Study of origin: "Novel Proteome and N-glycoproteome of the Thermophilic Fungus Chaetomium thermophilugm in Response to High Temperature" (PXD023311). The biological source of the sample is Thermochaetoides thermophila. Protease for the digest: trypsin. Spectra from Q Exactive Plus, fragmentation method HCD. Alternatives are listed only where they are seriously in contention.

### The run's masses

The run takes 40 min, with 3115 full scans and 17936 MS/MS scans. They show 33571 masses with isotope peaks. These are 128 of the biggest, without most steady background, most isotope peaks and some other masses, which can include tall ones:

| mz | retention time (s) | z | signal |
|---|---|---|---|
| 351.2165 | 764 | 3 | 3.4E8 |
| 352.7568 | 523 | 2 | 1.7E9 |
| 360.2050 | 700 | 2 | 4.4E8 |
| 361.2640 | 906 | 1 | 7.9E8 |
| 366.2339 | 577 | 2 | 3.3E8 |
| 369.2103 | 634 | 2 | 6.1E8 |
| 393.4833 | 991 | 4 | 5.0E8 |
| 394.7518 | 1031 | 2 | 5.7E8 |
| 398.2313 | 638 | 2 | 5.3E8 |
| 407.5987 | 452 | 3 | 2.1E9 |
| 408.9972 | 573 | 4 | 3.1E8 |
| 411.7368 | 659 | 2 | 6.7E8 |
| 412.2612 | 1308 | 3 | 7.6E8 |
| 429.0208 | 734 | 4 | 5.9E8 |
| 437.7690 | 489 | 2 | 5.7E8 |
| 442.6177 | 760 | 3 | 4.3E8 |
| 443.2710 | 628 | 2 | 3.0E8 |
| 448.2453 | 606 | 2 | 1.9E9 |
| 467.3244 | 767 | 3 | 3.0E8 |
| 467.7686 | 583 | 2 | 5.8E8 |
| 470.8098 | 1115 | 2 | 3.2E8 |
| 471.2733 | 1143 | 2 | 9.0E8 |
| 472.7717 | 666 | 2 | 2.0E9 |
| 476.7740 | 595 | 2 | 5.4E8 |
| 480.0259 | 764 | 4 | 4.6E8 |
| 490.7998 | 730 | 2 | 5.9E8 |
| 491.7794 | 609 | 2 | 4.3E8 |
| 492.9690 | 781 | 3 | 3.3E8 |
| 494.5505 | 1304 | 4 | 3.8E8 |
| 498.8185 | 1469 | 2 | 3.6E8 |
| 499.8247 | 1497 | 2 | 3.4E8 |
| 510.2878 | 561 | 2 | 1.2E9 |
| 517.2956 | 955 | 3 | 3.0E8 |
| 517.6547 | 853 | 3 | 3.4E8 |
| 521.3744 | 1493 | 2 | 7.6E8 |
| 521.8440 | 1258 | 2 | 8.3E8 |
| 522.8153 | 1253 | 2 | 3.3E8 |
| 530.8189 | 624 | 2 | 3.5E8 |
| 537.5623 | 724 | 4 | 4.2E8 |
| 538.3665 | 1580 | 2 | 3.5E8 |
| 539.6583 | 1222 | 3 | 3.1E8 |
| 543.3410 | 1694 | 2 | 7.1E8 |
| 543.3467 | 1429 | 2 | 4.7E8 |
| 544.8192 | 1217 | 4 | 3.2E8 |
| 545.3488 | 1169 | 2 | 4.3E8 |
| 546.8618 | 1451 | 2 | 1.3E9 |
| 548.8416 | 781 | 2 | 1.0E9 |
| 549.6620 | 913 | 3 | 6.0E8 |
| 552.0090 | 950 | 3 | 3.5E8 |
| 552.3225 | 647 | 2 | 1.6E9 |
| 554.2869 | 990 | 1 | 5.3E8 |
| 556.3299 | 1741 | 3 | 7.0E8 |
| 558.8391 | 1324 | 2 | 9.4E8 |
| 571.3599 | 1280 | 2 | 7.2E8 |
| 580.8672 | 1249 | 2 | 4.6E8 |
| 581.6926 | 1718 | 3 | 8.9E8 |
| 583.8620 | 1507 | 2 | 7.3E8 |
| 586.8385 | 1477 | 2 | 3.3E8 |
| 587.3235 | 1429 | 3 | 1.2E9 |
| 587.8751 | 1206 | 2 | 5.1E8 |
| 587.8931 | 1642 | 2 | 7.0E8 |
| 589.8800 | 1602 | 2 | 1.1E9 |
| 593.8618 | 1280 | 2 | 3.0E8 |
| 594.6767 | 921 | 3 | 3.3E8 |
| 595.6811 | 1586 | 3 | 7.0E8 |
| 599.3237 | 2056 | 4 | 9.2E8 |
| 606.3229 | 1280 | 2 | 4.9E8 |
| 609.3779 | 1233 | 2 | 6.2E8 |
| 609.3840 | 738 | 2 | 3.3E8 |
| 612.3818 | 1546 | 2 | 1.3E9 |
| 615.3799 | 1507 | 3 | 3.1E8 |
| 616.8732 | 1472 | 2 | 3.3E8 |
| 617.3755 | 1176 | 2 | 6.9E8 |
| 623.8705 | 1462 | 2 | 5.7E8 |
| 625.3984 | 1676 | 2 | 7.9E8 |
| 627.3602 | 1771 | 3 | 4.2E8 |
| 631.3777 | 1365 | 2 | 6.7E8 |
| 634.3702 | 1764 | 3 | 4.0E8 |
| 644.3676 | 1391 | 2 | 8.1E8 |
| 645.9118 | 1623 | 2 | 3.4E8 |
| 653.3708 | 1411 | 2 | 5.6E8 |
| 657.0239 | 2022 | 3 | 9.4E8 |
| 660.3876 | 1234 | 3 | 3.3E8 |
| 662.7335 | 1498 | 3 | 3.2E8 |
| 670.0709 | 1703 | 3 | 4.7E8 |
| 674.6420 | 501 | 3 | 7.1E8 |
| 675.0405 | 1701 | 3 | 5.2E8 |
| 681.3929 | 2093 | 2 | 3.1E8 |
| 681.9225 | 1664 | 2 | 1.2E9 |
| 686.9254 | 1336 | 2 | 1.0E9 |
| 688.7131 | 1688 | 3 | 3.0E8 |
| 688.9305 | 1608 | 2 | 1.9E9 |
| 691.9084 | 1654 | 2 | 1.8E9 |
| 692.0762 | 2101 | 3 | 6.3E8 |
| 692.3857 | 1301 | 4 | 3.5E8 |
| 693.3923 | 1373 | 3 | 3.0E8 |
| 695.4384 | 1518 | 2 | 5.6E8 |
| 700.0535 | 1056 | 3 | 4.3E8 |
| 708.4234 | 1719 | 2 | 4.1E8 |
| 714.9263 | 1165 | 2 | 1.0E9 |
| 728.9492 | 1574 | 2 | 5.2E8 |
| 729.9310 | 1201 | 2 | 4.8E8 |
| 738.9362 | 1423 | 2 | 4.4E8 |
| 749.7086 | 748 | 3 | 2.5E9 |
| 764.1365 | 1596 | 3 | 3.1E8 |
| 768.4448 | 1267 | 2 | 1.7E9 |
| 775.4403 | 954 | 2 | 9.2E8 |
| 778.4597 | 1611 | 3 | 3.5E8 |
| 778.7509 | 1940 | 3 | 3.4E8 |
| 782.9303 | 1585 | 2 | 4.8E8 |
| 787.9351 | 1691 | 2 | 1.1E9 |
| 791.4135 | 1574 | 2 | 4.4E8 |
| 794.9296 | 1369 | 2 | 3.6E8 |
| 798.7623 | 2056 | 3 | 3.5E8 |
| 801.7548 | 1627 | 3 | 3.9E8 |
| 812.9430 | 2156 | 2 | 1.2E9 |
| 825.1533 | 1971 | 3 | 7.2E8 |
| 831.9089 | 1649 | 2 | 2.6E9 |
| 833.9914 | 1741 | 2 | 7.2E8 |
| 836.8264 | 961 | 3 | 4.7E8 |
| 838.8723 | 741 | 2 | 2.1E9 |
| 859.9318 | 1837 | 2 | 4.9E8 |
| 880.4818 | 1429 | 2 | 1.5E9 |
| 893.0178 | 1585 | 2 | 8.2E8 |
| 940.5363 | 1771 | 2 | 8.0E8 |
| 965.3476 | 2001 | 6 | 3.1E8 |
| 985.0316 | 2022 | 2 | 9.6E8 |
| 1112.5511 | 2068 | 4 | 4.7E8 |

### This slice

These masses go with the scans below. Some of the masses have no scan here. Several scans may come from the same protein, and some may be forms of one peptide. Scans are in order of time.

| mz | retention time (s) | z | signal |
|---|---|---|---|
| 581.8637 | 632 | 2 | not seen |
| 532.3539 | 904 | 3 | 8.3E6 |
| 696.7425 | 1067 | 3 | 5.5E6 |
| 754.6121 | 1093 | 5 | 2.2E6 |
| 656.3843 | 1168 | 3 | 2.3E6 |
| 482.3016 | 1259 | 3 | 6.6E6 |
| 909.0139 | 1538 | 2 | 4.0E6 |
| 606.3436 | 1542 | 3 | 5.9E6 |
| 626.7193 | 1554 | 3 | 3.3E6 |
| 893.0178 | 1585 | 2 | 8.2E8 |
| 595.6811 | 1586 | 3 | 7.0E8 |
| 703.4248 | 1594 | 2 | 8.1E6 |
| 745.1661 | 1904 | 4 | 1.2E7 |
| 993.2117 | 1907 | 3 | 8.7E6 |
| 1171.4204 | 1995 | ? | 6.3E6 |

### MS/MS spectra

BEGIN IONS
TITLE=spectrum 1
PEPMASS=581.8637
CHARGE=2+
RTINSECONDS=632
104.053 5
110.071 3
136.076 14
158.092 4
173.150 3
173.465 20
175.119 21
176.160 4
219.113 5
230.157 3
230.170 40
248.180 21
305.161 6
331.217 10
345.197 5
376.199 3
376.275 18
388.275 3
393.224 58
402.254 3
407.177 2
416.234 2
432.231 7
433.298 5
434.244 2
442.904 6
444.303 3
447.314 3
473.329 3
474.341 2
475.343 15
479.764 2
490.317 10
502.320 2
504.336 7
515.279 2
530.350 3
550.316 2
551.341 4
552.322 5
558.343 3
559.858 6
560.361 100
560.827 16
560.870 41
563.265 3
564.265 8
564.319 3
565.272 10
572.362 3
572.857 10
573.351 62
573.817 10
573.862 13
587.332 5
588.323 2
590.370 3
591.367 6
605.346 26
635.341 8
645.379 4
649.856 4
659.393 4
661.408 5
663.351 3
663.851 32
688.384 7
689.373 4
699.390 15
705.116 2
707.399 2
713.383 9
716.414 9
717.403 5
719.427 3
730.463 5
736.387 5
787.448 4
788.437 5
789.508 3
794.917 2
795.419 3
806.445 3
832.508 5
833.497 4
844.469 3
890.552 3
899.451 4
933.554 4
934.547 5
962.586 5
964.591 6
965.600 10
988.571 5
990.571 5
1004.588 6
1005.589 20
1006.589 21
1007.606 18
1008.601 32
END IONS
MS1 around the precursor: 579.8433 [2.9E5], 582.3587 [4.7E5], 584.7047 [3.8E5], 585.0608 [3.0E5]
Candidate: [TMT6plex]-TAVSAQK[TMT6plex] - 40%; or [TMT6plex]-TGAVTAGK[TMT6plex] - 15%
More than one sequence is compatible with the scan.
Assigned peaks (best match):
y1 376.275
y2 504.336
y6 832.508
b1 331.217
b2 402.254
b5 659.393
b6 787.448
y3-NH3 558.343
y4-NH3 645.379
a3 473.329
precursor-H2O++ 572.857
precursor-NH3++ 573.351
intact tag 230.170

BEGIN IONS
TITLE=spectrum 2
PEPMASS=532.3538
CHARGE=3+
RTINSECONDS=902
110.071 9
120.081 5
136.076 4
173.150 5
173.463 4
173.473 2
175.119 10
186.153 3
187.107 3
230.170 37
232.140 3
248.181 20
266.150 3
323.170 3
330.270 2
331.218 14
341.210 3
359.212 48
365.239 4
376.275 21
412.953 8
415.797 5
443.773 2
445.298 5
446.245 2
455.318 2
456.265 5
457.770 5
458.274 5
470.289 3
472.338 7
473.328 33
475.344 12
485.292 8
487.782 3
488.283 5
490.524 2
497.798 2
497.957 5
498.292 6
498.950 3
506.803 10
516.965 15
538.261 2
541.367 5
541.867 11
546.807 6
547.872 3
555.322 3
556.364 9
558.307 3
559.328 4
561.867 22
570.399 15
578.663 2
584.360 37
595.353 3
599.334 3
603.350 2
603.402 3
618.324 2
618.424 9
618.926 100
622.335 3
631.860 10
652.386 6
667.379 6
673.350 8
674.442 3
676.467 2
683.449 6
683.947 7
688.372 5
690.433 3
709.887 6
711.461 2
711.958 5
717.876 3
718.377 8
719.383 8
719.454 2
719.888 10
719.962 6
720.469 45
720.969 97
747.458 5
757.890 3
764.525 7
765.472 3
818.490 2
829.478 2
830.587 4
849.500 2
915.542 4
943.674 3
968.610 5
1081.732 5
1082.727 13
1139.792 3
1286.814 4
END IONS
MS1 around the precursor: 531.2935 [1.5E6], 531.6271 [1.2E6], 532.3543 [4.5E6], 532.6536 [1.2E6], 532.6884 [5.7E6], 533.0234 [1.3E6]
Candidate: [TMT6plex]-EPPVIK[TMT6plex]PK[TMT6plex] - 99%
Protein: Monooxygenase-like protein (CTHT_0026860, G0S6U0, Chaetomium thermophilum)
Assigned peaks:
y1 376.275
y2 473.328
y3 830.587
y3++ 415.797
y4 943.674
y4++ 472.338
y6 1139.792
y6++ 570.399
y7++ 618.926
y7+++ 412.953
b1 359.212
b2 456.265
b4 652.386
b5 765.472
b6++ 561.867
y2-H2O 455.318
b5-H2O 747.458
a1 331.218
internal PPVIK[TMT6plex] 764.525
intact tag 230.170

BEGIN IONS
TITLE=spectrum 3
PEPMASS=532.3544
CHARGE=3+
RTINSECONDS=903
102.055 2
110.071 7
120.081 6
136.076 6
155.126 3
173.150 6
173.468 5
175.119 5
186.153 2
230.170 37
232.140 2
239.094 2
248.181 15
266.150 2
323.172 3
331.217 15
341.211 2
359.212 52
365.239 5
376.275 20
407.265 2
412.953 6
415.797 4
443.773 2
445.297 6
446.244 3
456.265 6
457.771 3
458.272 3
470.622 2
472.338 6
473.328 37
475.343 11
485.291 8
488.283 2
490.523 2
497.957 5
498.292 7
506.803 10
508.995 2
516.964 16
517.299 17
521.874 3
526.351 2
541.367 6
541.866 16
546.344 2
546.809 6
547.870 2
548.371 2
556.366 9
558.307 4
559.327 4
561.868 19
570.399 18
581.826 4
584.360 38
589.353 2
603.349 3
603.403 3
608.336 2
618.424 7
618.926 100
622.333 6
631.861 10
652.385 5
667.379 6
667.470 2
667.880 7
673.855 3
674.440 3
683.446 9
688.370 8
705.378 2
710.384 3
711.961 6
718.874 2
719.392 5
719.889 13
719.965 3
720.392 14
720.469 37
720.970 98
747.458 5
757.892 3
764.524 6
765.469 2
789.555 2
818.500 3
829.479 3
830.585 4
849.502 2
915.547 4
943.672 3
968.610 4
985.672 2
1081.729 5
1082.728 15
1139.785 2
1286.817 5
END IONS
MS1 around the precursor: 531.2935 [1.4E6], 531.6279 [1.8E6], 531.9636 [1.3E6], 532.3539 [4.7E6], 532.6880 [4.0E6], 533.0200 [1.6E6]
Same precursor as scan 2 and at about the same time. Recurring here: that scan's y3, y3++, y4, y4++, y6, y6++, y7++ and y7+++.
Candidate: [TMT6plex]-EPPVIK[TMT6plex]PK[TMT6plex] - 99%
Protein: Monooxygenase-like protein (CTHT_0026860, G0S6U0, Chaetomium thermophilum)
Assigned peaks:
y1 376.275
y2 473.328
y3 830.585
y3++ 415.797
y4 943.672
y4++ 472.338
y5++ 521.874
y6 1139.785
y6++ 570.399
y7++ 618.926
y7+++ 412.953
b1 359.212
b2 456.265
b4 652.385
b5 765.469
b6++ 561.868
b5-H2O 747.458
a1 331.217
precursor-H2O+++ 526.351
internal PPVI 407.265
internal PVIK[TMT6plex] 667.470
internal PPVIK[TMT6plex] 764.524
immonium E 102.055
intact tag 230.170

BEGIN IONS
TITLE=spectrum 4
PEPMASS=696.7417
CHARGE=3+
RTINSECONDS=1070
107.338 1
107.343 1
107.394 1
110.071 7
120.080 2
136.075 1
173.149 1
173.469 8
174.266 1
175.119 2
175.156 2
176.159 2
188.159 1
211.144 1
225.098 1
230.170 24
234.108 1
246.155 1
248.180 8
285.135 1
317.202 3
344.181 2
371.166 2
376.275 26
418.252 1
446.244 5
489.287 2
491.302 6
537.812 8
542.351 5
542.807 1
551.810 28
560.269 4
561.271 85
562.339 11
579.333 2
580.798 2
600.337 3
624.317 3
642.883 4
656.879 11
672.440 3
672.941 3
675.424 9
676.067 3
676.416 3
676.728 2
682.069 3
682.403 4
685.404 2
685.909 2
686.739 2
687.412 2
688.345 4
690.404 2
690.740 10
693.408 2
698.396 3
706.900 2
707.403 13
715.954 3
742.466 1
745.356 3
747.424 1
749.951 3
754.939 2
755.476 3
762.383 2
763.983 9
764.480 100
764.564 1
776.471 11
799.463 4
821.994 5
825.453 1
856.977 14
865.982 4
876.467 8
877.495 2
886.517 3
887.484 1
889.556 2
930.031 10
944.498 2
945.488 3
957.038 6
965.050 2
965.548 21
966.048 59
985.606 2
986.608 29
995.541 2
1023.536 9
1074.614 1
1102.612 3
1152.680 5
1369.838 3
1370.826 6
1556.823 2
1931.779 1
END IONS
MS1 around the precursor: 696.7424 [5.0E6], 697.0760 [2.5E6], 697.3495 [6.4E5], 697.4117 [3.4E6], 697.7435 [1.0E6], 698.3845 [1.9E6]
Candidate: [TMT6plex]-SEDPSK[TMT6plex]PLTIADK[TMT6plex] - 99%
Protein: Uncharacterized protein (CTHT_0016300, G0S281, Chaetomium thermophilum)
Assigned peaks:
y1 376.275
y2 491.302
y2++ 246.155
y3 562.339
y4 675.424
y5 776.471
y6 889.556
y7 986.608
y8++ 672.440
y9++ 715.954
y10++ 764.480
y11++ 821.994
y12++ 886.517
b1 317.202
b2 446.244
b3 561.271
b5 745.356
b6 1102.612
b6++ 551.810
b7++ 600.337
b8++ 656.879
b9++ 707.403
b11++ 799.463
b12++ 856.977
y10-H2O++ 755.476
b6-H2O++ 542.807
b9-H2O++ 698.396
b10-H2O++ 754.939
a2 418.252
a6 1074.614
precursor-H2O+++ 690.740
internal PL 211.144
internal PSK[TMT6plex] 542.351
intact tag 230.170
y8++ 13C 672.941

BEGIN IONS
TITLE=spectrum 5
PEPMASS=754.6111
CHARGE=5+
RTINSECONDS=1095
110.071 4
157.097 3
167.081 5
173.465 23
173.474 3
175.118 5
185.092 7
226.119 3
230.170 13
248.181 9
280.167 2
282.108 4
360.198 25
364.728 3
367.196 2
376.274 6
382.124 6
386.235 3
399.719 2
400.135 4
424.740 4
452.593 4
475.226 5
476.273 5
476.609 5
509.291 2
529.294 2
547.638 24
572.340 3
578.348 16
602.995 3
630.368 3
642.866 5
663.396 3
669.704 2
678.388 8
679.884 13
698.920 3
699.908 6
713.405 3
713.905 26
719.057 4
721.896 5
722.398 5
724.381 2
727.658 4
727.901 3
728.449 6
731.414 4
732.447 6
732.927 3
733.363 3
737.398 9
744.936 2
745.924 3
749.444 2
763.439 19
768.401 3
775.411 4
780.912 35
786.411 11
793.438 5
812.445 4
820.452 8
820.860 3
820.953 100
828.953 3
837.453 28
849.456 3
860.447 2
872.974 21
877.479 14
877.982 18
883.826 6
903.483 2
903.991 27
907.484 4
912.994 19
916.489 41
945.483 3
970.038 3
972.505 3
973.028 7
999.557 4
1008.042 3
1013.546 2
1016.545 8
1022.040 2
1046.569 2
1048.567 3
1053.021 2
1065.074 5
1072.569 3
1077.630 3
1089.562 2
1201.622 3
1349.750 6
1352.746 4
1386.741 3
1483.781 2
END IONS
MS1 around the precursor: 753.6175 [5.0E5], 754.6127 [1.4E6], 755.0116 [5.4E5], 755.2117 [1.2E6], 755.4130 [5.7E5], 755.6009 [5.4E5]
Candidate: [TMT6plex]-K[TMT6plex]REPADEAAVDPSLSAISDSQK[TMT6plex]PTLN[Deamidated]GQR - 98%
Protein: Uncharacterized protein (CTHT_0016300, G0S281, Chaetomium thermophilum)
Assigned peaks:
y1 175.118
y3 360.198
y4 475.226
y7 786.411
y8++ 572.340
y10++ 679.884
y11++ 737.398
y12++ 780.912
y13++ 837.453
y14++ 872.974
y15++ 916.489
y16++ 973.028
y17++ 1016.545
y18++ 1065.074
b6++ 578.348
b7++ 642.866
b8++ 678.388
b8+++ 452.593
b9++ 713.905
b9+++ 476.273
b10++ 763.439
b10+++ 509.291
b11++ 820.953
b11+++ 547.638
b13++ 912.994
b16++ 1048.567
y7-H2O 768.401
y15-H2O++ 907.484
y17-NH3++ 1008.042
b11-NH3++ 812.445
b13-H2O++ 903.991
internal PS-CO 157.097
internal PS-H2O 167.081
internal PS 185.092
intact tag 230.170
b9+++ 13C 476.609

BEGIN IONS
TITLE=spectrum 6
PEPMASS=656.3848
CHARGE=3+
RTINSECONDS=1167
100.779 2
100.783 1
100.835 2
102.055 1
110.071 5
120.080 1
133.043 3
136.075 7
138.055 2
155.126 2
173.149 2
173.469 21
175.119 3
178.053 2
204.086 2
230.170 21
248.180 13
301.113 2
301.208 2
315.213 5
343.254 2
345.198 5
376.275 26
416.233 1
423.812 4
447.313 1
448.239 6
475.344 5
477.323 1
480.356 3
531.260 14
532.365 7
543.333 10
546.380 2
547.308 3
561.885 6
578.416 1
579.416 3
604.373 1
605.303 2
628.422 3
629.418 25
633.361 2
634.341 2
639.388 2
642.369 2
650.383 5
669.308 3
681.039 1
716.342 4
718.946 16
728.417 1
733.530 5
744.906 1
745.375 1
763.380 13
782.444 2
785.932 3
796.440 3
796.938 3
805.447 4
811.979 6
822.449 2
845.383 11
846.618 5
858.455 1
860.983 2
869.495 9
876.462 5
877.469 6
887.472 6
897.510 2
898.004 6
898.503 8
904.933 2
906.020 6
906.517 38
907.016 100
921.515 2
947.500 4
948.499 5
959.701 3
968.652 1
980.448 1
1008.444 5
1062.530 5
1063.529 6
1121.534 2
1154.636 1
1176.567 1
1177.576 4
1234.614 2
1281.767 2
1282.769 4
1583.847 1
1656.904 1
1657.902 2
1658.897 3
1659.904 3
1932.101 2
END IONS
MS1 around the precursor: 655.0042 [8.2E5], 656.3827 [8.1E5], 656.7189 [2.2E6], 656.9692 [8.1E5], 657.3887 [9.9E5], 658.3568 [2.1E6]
Candidate: [TMT6plex]-DADGQEYLLK[TMT6plex]K[TMT6plex] - 99%
Protein: Monooxygenase-like protein (CTHT_0026860, G0S6U0, Chaetomium thermophilum)
Assigned peaks:
y1 376.275
y2 733.530
y3 846.618
y3++ 423.812
y4 959.701
y4++ 480.356
y5++ 561.885
y8++ 718.946
y10++ 811.979
b1 345.198
b2 416.233
b3 531.260
b5 716.342
b6 845.383
b7 1008.444
b8 1121.534
b9 1234.614
b10++ 796.440
a7 980.448
precursor-H2O+++ 650.383
internal DGQ 301.113
immonium E 102.055
immonium Y 136.075
intact tag 230.170
b10++ 13C 796.938

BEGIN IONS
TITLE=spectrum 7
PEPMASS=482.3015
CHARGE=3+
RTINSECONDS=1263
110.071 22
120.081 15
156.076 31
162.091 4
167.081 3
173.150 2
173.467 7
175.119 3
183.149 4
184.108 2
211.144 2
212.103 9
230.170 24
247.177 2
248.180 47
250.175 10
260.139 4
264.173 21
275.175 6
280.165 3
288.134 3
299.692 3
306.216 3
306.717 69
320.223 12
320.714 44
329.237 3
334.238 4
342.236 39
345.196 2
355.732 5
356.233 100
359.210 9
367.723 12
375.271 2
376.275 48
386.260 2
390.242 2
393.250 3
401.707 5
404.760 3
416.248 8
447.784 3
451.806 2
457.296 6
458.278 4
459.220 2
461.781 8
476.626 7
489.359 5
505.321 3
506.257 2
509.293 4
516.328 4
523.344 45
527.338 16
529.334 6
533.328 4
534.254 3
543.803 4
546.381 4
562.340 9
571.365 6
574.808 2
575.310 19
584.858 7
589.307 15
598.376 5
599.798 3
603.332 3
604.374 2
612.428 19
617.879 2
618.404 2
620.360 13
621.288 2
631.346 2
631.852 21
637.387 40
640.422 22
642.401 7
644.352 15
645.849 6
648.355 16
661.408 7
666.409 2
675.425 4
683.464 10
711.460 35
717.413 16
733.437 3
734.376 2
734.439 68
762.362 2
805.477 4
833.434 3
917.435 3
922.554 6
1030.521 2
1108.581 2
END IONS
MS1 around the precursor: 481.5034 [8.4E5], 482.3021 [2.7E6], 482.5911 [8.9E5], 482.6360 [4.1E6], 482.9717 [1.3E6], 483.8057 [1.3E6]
Candidate: LRLGSIAPNFK[TMT6plex] - 90%
Protein: Putative mitochondrial peroxiredoxin prx1 protein (CTHT_0047710, G0SAT5, Chaetomium thermophilum)
Assigned peaks:
y1 376.275
y2 523.344
y3 637.387
y4 734.439
y4++ 367.723
y5 805.477
y10++ 666.409
b5 527.338
b5++ 264.173
b6 640.422
b6++ 320.714
b7 711.460
b7++ 356.233
b8++ 404.760
b9 922.554
b9++ 461.781
y3-NH3 620.360
y4-NH3 717.413
y4-NH3++ 359.210
a6 612.428
a7 683.464
precursor-NH3+++ 476.626
internal PN-CO 184.108
internal PN 212.103
immonium F 120.081
intact tag 230.170

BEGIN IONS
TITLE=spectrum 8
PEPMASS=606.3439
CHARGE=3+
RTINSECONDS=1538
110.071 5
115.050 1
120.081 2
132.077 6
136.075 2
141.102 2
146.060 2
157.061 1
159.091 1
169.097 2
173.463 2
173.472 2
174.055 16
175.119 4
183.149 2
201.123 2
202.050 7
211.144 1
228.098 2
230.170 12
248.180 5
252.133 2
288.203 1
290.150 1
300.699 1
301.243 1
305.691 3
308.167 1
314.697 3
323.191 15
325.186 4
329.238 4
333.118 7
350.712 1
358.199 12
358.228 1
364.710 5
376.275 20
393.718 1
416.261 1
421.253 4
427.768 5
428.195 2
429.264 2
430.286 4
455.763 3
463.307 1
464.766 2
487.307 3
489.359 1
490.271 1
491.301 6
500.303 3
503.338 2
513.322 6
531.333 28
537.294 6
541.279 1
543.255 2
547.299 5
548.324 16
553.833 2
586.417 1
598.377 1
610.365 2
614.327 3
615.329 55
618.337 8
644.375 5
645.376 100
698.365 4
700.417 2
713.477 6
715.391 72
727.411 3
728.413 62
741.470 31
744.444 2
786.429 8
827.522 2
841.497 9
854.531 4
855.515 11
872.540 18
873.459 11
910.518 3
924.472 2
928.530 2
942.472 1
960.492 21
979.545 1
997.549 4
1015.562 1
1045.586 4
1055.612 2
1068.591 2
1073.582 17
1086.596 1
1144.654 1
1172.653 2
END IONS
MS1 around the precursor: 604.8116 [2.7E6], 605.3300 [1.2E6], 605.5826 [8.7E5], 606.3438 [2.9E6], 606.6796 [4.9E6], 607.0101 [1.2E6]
Candidate: [TMT6plex]-VTTPINW[Dioxidation]VPGDK[TMT6plex] - 90%
Protein: Putative mitochondrial peroxiredoxin prx1 protein (CTHT_0047710, G0SAT5, Chaetomium thermophilum)
Assigned peaks:
y1 376.275
y2 491.301
y3 548.324
y4 645.376
y4++ 323.191
y5 744.444
b1 329.238
b2 430.286
b3 531.333
b5 741.470
b6 855.515
b7 1073.582
b8 1172.653
y5-NH3 727.411
b3-H2O 513.322
a1 301.243
a3 503.338
a5 713.477
a6 827.522
a7 1045.586
a8 1144.654
internal PIN 325.186
internal PINW[Dioxidation] 543.255
immonium W 159.091
intact tag 230.170

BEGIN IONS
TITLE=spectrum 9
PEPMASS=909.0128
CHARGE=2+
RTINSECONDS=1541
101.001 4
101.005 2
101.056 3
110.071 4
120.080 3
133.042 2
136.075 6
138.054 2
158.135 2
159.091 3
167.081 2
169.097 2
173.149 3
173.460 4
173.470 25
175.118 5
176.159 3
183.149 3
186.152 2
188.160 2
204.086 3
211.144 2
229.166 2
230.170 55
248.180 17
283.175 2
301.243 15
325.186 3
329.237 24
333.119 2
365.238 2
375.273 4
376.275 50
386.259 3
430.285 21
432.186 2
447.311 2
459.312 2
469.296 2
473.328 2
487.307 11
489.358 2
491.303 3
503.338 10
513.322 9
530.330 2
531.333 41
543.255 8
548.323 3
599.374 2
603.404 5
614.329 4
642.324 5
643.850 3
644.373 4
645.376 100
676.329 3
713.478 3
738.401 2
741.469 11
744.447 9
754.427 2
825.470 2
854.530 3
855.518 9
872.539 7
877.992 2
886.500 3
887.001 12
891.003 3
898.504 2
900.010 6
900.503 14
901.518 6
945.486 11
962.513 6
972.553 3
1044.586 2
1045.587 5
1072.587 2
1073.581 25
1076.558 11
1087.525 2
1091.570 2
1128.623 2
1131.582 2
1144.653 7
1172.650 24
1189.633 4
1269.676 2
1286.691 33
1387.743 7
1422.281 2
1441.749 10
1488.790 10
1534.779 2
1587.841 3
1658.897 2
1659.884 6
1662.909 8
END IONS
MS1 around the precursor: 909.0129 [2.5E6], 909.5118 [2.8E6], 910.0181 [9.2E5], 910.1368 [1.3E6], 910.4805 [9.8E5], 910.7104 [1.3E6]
The same neutral mass as scan 8, at another charge and at about the same time. Shared peaks include that scan's b6, b7, b8, y1, y2, y3, y4 and y5.
Candidate: [TMT6plex]-VTTPINW[Dioxidation]VPGDK[TMT6plex] - 90%
Protein: Putative mitochondrial peroxiredoxin prx1 protein (CTHT_0047710, G0SAT5, Chaetomium thermophilum)
Assigned peaks:
y1 376.275
y2 491.303
y3 548.323
y4 645.376
y5 744.447
y6 962.513
y7 1076.558
y8 1189.633
y9 1286.691
y9++ 643.850
y10 1387.743
y11 1488.790
b1 329.237
b2 430.285
b3 531.333
b5 741.469
b6 855.518
b7 1073.581
b8 1172.650
b11 1441.749
y6-NH3 945.486
y9-NH3 1269.676
b3-H2O 513.322
a1 301.243
a3 503.338
a5 713.478
a7 1045.587
a8 1144.653
precursor-H2O++ 900.010
precursor-NH3++ 900.503
internal PI-CO 183.149
internal PI 211.144
internal PIN 325.186
internal NW[Dioxidation] 333.119
internal NW[Dioxidation]V 432.186
internal PINW[Dioxidation] 543.255
internal PINW[Dioxidation]V 642.324
immonium W 159.091
intact tag 230.170

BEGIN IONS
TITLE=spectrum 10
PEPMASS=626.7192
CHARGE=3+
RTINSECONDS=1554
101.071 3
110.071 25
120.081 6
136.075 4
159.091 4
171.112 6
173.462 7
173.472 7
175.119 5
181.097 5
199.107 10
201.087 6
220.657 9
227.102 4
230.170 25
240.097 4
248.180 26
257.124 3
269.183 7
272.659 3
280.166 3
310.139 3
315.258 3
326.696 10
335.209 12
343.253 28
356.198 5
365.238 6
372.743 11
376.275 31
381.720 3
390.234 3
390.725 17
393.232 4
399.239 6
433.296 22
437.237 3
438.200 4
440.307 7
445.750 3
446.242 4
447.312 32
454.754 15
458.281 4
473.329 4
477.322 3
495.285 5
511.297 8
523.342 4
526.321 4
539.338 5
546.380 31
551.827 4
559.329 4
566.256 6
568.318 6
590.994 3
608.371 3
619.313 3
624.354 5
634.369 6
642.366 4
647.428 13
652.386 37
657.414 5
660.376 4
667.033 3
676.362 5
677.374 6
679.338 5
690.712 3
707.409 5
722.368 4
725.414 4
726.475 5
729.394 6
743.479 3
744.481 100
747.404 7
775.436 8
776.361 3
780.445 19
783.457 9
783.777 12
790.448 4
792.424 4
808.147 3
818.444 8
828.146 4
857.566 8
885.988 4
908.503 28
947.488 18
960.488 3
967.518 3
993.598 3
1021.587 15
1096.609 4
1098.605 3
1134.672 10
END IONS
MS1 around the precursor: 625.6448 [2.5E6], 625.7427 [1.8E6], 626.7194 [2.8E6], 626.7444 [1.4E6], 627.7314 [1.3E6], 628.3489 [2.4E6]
Candidate: [TMT6plex]-LPPDQQLLPTVAK[TMT6plex] - 99%
Protein: TeaA receptor TeaR (CTHT_0068370, G0SH19, Chaetomium thermophilum)
Assigned peaks:
y1 376.275
y2 447.312
y3 546.380
y4 647.428
y5 744.481
y5++ 372.743
y6 857.566
b1 343.253
b2 440.307
b4 652.386
b5 780.445
b6 908.503
b7 1021.587
b8 1134.672
y5-H2O 726.475
b4-H2O 634.369
a1 315.258
a7 993.598
internal VA 171.112
internal PT-H2O 181.097
internal PT 199.107
internal QQ 257.124
internal PPD 310.139
internal PPDQ 438.200
internal PPDQQ 566.256
internal PPDQQL 679.338
immonium Q 101.071
intact tag 230.170

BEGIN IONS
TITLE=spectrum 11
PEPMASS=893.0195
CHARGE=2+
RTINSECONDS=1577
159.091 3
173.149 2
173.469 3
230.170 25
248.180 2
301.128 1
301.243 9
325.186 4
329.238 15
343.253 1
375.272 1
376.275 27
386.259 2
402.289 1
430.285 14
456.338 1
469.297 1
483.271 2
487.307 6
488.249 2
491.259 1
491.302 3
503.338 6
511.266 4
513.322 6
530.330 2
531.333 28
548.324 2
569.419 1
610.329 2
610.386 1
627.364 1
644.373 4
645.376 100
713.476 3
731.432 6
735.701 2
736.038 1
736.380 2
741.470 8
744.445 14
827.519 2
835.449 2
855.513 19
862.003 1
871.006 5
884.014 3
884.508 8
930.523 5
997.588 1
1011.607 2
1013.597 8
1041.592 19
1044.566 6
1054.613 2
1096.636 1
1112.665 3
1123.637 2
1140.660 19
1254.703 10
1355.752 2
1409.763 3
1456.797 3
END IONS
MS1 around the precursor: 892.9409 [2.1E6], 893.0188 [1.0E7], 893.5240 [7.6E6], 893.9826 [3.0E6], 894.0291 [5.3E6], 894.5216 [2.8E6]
Relative to scan 8, this peptide measures about 31.99 Da lighter. Shared peaks include that scan's b3, b5, b6, y1, y2, y3, y4 and y5. Moved by the same mass: scan 8's b7 to 1041.592, b8 to 1140.660.
Candidate: [TMT6plex]-VTTPINWVPGDK[TMT6plex] - 99%
Protein: Putative mitochondrial peroxiredoxin prx1 protein (CTHT_0047710, G0SAT5, Chaetomium thermophilum)
Assigned peaks:
y1 376.275
y2 491.302
y3 548.324
y4 645.376
y5 744.445
y6 930.523
y7 1044.566
y9 1254.703
y10 1355.752
y11 1456.797
b1 329.238
b2 430.285
b3 531.333
b5 741.470
b6 855.513
b7 1041.592
b8 1140.660
b11 1409.763
y4-H2O 627.364
b3-H2O 513.322
b8-NH3 1123.637
a1 301.243
a2 402.289
a3 503.338
a5 713.476
a6 827.519
a7 1013.597
a8 1112.665
precursor-H2O++ 884.014
precursor-NH3++ 884.508
internal NW 301.128
internal PIN 325.186
internal PINW 511.266
immonium W 159.091
intact tag 230.170

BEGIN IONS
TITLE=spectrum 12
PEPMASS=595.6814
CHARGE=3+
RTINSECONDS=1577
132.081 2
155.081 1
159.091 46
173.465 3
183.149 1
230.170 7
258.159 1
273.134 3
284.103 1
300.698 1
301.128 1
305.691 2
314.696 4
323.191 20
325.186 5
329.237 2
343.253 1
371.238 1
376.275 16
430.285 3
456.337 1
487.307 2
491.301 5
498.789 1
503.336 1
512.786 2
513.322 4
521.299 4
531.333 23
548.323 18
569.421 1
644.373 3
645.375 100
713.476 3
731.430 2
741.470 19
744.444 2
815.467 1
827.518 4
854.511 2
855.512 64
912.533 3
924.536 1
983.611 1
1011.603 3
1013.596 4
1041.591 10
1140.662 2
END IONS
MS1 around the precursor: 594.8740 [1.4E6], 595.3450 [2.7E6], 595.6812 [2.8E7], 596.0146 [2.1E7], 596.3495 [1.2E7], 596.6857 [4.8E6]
The same neutral mass as scan 11, in a different charge state and at about the same time. The peaks in common include that scan's b6, b7, b8, y1, y2, y3, y4 and y5.
Candidate: [TMT6plex]-VTTPINWVPGDK[TMT6plex] - 99%
Protein: Putative mitochondrial peroxiredoxin prx1 protein (CTHT_0047710, G0SAT5, Chaetomium thermophilum)
Assigned peaks:
y1 376.275
y2 491.301
y3 548.323
y4 645.375
y4++ 323.191
y5 744.444
b1 329.237
b2 430.285
b3 531.333
b5 741.470
b6 855.512
b7 1041.591
b8 1140.662
b3-H2O 513.322
a3 503.336
a5 713.476
a6 827.518
a7 1013.596
internal PG 155.081
internal NW-CO 273.134
internal NW 301.128
internal PIN 325.186
immonium W 159.091
intact tag 230.170

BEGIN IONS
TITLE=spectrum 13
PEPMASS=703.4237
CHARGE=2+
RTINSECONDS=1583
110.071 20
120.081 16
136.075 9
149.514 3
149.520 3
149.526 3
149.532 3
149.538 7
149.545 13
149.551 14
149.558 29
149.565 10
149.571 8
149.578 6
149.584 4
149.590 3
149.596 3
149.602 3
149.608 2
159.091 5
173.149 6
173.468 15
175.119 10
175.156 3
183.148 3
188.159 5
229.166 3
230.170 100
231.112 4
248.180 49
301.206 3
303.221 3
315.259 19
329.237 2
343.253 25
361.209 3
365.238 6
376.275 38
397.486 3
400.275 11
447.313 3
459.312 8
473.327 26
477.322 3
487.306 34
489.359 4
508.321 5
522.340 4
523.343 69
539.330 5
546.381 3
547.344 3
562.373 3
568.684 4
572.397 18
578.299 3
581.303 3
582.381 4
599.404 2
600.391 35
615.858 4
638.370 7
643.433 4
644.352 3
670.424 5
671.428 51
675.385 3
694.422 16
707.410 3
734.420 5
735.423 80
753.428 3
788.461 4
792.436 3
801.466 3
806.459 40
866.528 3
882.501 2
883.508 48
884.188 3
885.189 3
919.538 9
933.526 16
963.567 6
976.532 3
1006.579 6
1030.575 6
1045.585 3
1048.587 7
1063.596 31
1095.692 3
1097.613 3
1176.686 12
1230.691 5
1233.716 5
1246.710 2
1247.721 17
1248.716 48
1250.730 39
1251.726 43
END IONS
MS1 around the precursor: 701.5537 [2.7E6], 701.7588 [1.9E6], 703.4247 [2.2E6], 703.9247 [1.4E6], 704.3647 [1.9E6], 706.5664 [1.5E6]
Relative to scan 7, this peptide measures about 39.05 Da lighter. Recurring here: that scan's y1 and y2. Shifted by that mass: that scan's b9 to 883.508 (b7 here).
Candidate: [TMT6plex]-LGSIAPN[Deamidated]FK[TMT6plex] - 99%
Protein: Putative mitochondrial peroxiredoxin prx1 protein (CTHT_0047710, G0SAT5, Chaetomium thermophilum)
Assigned peaks:
y1 376.275
y2 523.343
y3 638.370
y4 735.423
y5 806.459
y6 919.538
y7 1006.579
y8 1063.596
b1 343.253
b2 400.275
b3 487.306
b4 600.391
b5 671.428
b7 883.508
b8 1030.575
y8-H2O 1045.585
b4-H2O 582.381
a1 315.259
a3 459.312
a4 572.397
a5 643.433
precursor-H2O++ 694.422
immonium F 120.081
intact tag 230.170

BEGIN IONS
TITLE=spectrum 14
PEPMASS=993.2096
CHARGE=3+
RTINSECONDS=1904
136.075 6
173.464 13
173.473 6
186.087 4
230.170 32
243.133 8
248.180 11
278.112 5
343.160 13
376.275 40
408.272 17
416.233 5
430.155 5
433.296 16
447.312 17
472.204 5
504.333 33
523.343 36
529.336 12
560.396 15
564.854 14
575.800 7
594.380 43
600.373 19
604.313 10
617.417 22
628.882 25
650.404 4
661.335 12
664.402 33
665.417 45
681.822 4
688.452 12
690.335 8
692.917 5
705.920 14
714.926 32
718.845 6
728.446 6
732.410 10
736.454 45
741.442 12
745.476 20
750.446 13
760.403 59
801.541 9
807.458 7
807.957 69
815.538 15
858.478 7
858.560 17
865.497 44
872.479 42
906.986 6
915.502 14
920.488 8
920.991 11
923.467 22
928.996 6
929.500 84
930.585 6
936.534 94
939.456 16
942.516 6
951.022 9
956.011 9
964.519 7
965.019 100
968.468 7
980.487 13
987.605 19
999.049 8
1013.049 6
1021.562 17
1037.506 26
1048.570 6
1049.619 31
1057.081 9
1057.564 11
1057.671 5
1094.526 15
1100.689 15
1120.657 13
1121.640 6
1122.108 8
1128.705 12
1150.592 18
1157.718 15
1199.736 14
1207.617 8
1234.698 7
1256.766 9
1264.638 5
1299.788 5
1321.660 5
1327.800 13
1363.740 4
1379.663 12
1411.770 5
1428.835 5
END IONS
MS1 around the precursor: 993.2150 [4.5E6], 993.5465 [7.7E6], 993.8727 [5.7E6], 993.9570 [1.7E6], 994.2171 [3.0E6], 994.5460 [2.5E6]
Candidate: [TMT6plex]-IK[TMT6plex]DLEAAGATADENAIAEAAAFK[TMT6plex] - 90%
Protein: Uncharacterized protein (CTHT_0016300, G0S281, Chaetomium thermophilum)
Assigned peaks:
y1 376.275
y2 523.343
y3 594.380
y4 665.417
y5 736.454
y6 865.497
y7 936.534
y8 1049.619
y9 1120.657
y10 1234.698
y11 1363.740
b3 815.538
b3++ 408.272
b5 1057.671
b5++ 529.336
b6 1128.705
b6++ 564.854
b7 1199.736
b7++ 600.373
b8 1256.766
b8++ 628.882
b9 1327.800
b9++ 664.402
b10 1428.835
b10++ 714.926
b11++ 750.446
b12++ 807.957
b13++ 872.479
b14++ 929.500
b15++ 965.019
b16++ 1021.562
b17++ 1057.081
b10-H2O++ 705.920
b11-H2O++ 741.442
b14-H2O++ 920.488
b14-NH3++ 920.991
b15-H2O++ 956.011
b16-NH3++ 1013.049
b17-NH3++ 1048.570
internal NA 186.087
internal LE 243.133
internal AEAA 343.160
internal ADEN 430.155
intact tag 230.170

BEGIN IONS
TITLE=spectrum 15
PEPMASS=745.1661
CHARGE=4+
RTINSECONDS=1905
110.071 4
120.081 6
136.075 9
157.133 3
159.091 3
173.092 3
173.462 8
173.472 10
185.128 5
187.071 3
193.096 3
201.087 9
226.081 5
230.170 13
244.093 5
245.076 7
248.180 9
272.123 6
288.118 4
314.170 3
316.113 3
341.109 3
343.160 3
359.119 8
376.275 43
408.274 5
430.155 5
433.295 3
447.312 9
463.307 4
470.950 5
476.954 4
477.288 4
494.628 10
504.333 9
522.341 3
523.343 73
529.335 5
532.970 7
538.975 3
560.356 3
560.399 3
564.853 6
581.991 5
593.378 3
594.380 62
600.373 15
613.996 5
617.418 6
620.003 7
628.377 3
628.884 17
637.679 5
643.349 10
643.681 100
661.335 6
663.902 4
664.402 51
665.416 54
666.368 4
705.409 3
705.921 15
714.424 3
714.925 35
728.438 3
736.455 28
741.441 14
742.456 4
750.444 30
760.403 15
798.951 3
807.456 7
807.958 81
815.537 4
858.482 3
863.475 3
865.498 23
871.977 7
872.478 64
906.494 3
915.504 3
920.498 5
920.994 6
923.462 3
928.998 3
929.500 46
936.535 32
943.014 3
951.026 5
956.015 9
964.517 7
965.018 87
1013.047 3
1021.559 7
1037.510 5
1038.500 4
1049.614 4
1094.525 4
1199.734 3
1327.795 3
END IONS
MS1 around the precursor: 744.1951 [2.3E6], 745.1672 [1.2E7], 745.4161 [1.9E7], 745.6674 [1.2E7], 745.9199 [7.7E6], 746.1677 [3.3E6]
Same neutral mass as scan 14, at another charge and at about the same time. Recurring here: that scan's y1, y2, y3, y4, y5, y6, y7 and y8.
Candidate: [TMT6plex]-IK[TMT6plex]DLEAAGATADENAIAEAAAFK[TMT6plex] - 99%
Protein: Uncharacterized protein (CTHT_0016300, G0S281, Chaetomium thermophilum)
Assigned peaks:
y1 376.275
y2 523.343
y3 594.380
y4 665.416
y5 736.455
y6 865.498
y7 936.535
y8 1049.614
b3 815.537
b3++ 408.274
b5++ 529.335
b6++ 564.853
b7 1199.734
b7++ 600.373
b8++ 628.884
b9 1327.795
b9++ 664.402
b10++ 714.925
b11++ 750.444
b12++ 807.958
b13++ 872.478
b14++ 929.500
b15++ 965.018
b16++ 1021.559
b10-H2O++ 705.921
b11-H2O++ 741.441
b12-H2O++ 798.951
b13-H2O++ 863.475
b14-H2O++ 920.498
b14-NH3++ 920.994
b15-H2O++ 956.015
b16-NH3++ 1013.047
internal AI-CO 157.133
internal AT 173.092
internal AI 185.128
internal AD 187.071
internal EA 201.087
internal EN-H2O 226.081
internal EN 244.093
internal DE 245.076
internal EAA 272.123
internal TAD 288.118
internal LEA 314.170
internal ADE 316.113
internal DEN-H2O 341.109
internal AEAA 343.160
internal DEN 359.119
internal ADEN 430.155
immonium F 120.081
intact tag 230.170

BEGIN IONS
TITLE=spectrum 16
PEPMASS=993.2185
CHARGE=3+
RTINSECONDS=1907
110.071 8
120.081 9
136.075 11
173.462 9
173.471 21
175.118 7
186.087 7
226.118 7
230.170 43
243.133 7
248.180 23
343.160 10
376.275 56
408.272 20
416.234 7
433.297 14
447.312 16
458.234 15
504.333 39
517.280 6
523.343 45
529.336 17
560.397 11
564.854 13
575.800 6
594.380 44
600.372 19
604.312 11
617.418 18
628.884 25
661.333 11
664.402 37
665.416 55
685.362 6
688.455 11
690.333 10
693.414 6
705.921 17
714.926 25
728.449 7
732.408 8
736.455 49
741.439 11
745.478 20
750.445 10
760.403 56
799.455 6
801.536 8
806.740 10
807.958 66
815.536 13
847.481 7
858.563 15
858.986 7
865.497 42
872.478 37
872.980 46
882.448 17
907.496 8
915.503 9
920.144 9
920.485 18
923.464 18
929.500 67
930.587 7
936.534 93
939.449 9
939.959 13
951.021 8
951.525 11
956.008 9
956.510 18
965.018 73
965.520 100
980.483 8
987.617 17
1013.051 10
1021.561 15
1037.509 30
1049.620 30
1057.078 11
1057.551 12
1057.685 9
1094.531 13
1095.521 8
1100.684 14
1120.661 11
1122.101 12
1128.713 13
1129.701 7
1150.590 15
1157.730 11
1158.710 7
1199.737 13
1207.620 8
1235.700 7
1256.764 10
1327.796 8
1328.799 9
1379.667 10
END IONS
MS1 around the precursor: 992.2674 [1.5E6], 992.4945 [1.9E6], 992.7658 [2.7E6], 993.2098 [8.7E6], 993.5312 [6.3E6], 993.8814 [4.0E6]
Same neutral mass as scan 15, in a different charge state and at about the same time. The peaks in common include scan 15's y1, y2, y3, y4, y5, y6, y7 and y8.
Candidate: [TMT6plex]-IK[TMT6plex]DLEAAGATADENAIAEAAAFK[TMT6plex] - 99%
Protein: Uncharacterized protein (CTHT_0016300, G0S281, Chaetomium thermophilum)
Assigned peaks:
y1 376.275
y2 523.343
y3 594.380
y4 665.416
y5 736.455
y6 865.497
y7 936.534
y8 1049.620
y9 1120.661
b3 815.536
b3++ 408.272
b5++ 529.336
b6++ 564.854
b7 1199.737
b7++ 600.372
b8 1256.764
b8++ 628.884
b9 1327.796
b9++ 664.402
b10++ 714.926
b11++ 750.445
b12++ 807.958
b13++ 872.478
b14++ 929.500
b15++ 965.018
b16++ 1021.561
b17++ 1057.078
y6-H2O 847.481
b10-H2O++ 705.921
b11-H2O++ 741.439
b15-H2O++ 956.008
b15-NH3++ 956.510
b16-NH3++ 1013.051
internal NA 186.087
internal LE 243.133
internal AEAA 343.160
immonium F 120.081
intact tag 230.170
b13++ 13C 872.980
b15++ 13C 965.520
b9 13C 1328.799

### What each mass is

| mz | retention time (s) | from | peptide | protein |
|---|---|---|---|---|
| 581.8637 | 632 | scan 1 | [TMT6plex]-TAVSAQK[TMT6plex] (only a guess) | - |
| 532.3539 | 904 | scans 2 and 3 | [TMT6plex]-EPPVIK[TMT6plex]PK[TMT6plex] | Monooxygenase-like protein (G0S6U0) |
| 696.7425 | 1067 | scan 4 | [TMT6plex]-SEDPSK[TMT6plex]PLTIADK[TMT6plex] | Uncharacterized protein (G0S281) |
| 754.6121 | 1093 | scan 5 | [TMT6plex]-K[TMT6plex]REPADEAAVDPSLSAISDSQK[TMT6plex]PTLN[Deamidated]GQR | Uncharacterized protein (G0S281) |
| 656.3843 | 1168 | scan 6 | [TMT6plex]-DADGQEYLLK[TMT6plex]K[TMT6plex] | Monooxygenase-like protein (G0S6U0) |
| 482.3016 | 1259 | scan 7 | LRLGSIAPNFK[TMT6plex] | Putative mitochondrial peroxiredoxin prx1 protein (G0SAT5) |
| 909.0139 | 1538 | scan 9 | [TMT6plex]-VTTPINW[Dioxidation]VPGDK[TMT6plex] | Putative mitochondrial peroxiredoxin prx1 protein (G0SAT5) |
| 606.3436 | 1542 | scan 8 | [TMT6plex]-VTTPINW[Dioxidation]VPGDK[TMT6plex] | Putative mitochondrial peroxiredoxin prx1 protein (G0SAT5) |
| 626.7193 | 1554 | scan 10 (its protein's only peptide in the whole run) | [TMT6plex]-LPPDQQLLPTVAK[TMT6plex] | TeaA receptor TeaR (G0SH19) (rests on one peptide) |
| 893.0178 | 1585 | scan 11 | [TMT6plex]-VTTPINWVPGDK[TMT6plex] | Putative mitochondrial peroxiredoxin prx1 protein (G0SAT5) |
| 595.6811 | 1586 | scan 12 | [TMT6plex]-VTTPINWVPGDK[TMT6plex] | Putative mitochondrial peroxiredoxin prx1 protein (G0SAT5) |
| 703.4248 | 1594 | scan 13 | [TMT6plex]-LGSIAPN[Deamidated]FK[TMT6plex] | Putative mitochondrial peroxiredoxin prx1 protein (G0SAT5) |
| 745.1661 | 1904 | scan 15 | [TMT6plex]-IK[TMT6plex]DLEAAGATADENAIAEAAAFK[TMT6plex] | Uncharacterized protein (G0S281) |
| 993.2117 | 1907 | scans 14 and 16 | [TMT6plex]-IK[TMT6plex]DLEAAGATADENAIAEAAAFK[TMT6plex] | Uncharacterized protein (G0S281) |
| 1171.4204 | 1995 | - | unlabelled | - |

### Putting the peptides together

- Scans 2, 3 and 6: 2 peptides of Monooxygenase-like protein (CTHT_0026860, G0S6U0, Chaetomium thermophilum). These scans cover residues 26-33 and 357-367 of its 501 residues.
- Scans 4, 5, 14, 15 and 16: 3 peptides of Uncharacterized protein (CTHT_0016300, G0S281, Chaetomium thermophilum). These scans cover residues 35-63, 110-122 and 146-168 of its 984 residues.
- Scans 7, 8, 9, 11, 12 and 13: 3 peptides of Putative mitochondrial peroxiredoxin prx1 protein (CTHT_0047710, G0SAT5, Chaetomium thermophilum). These scans cover residues 10-20 and 179-190 of its 225 residues.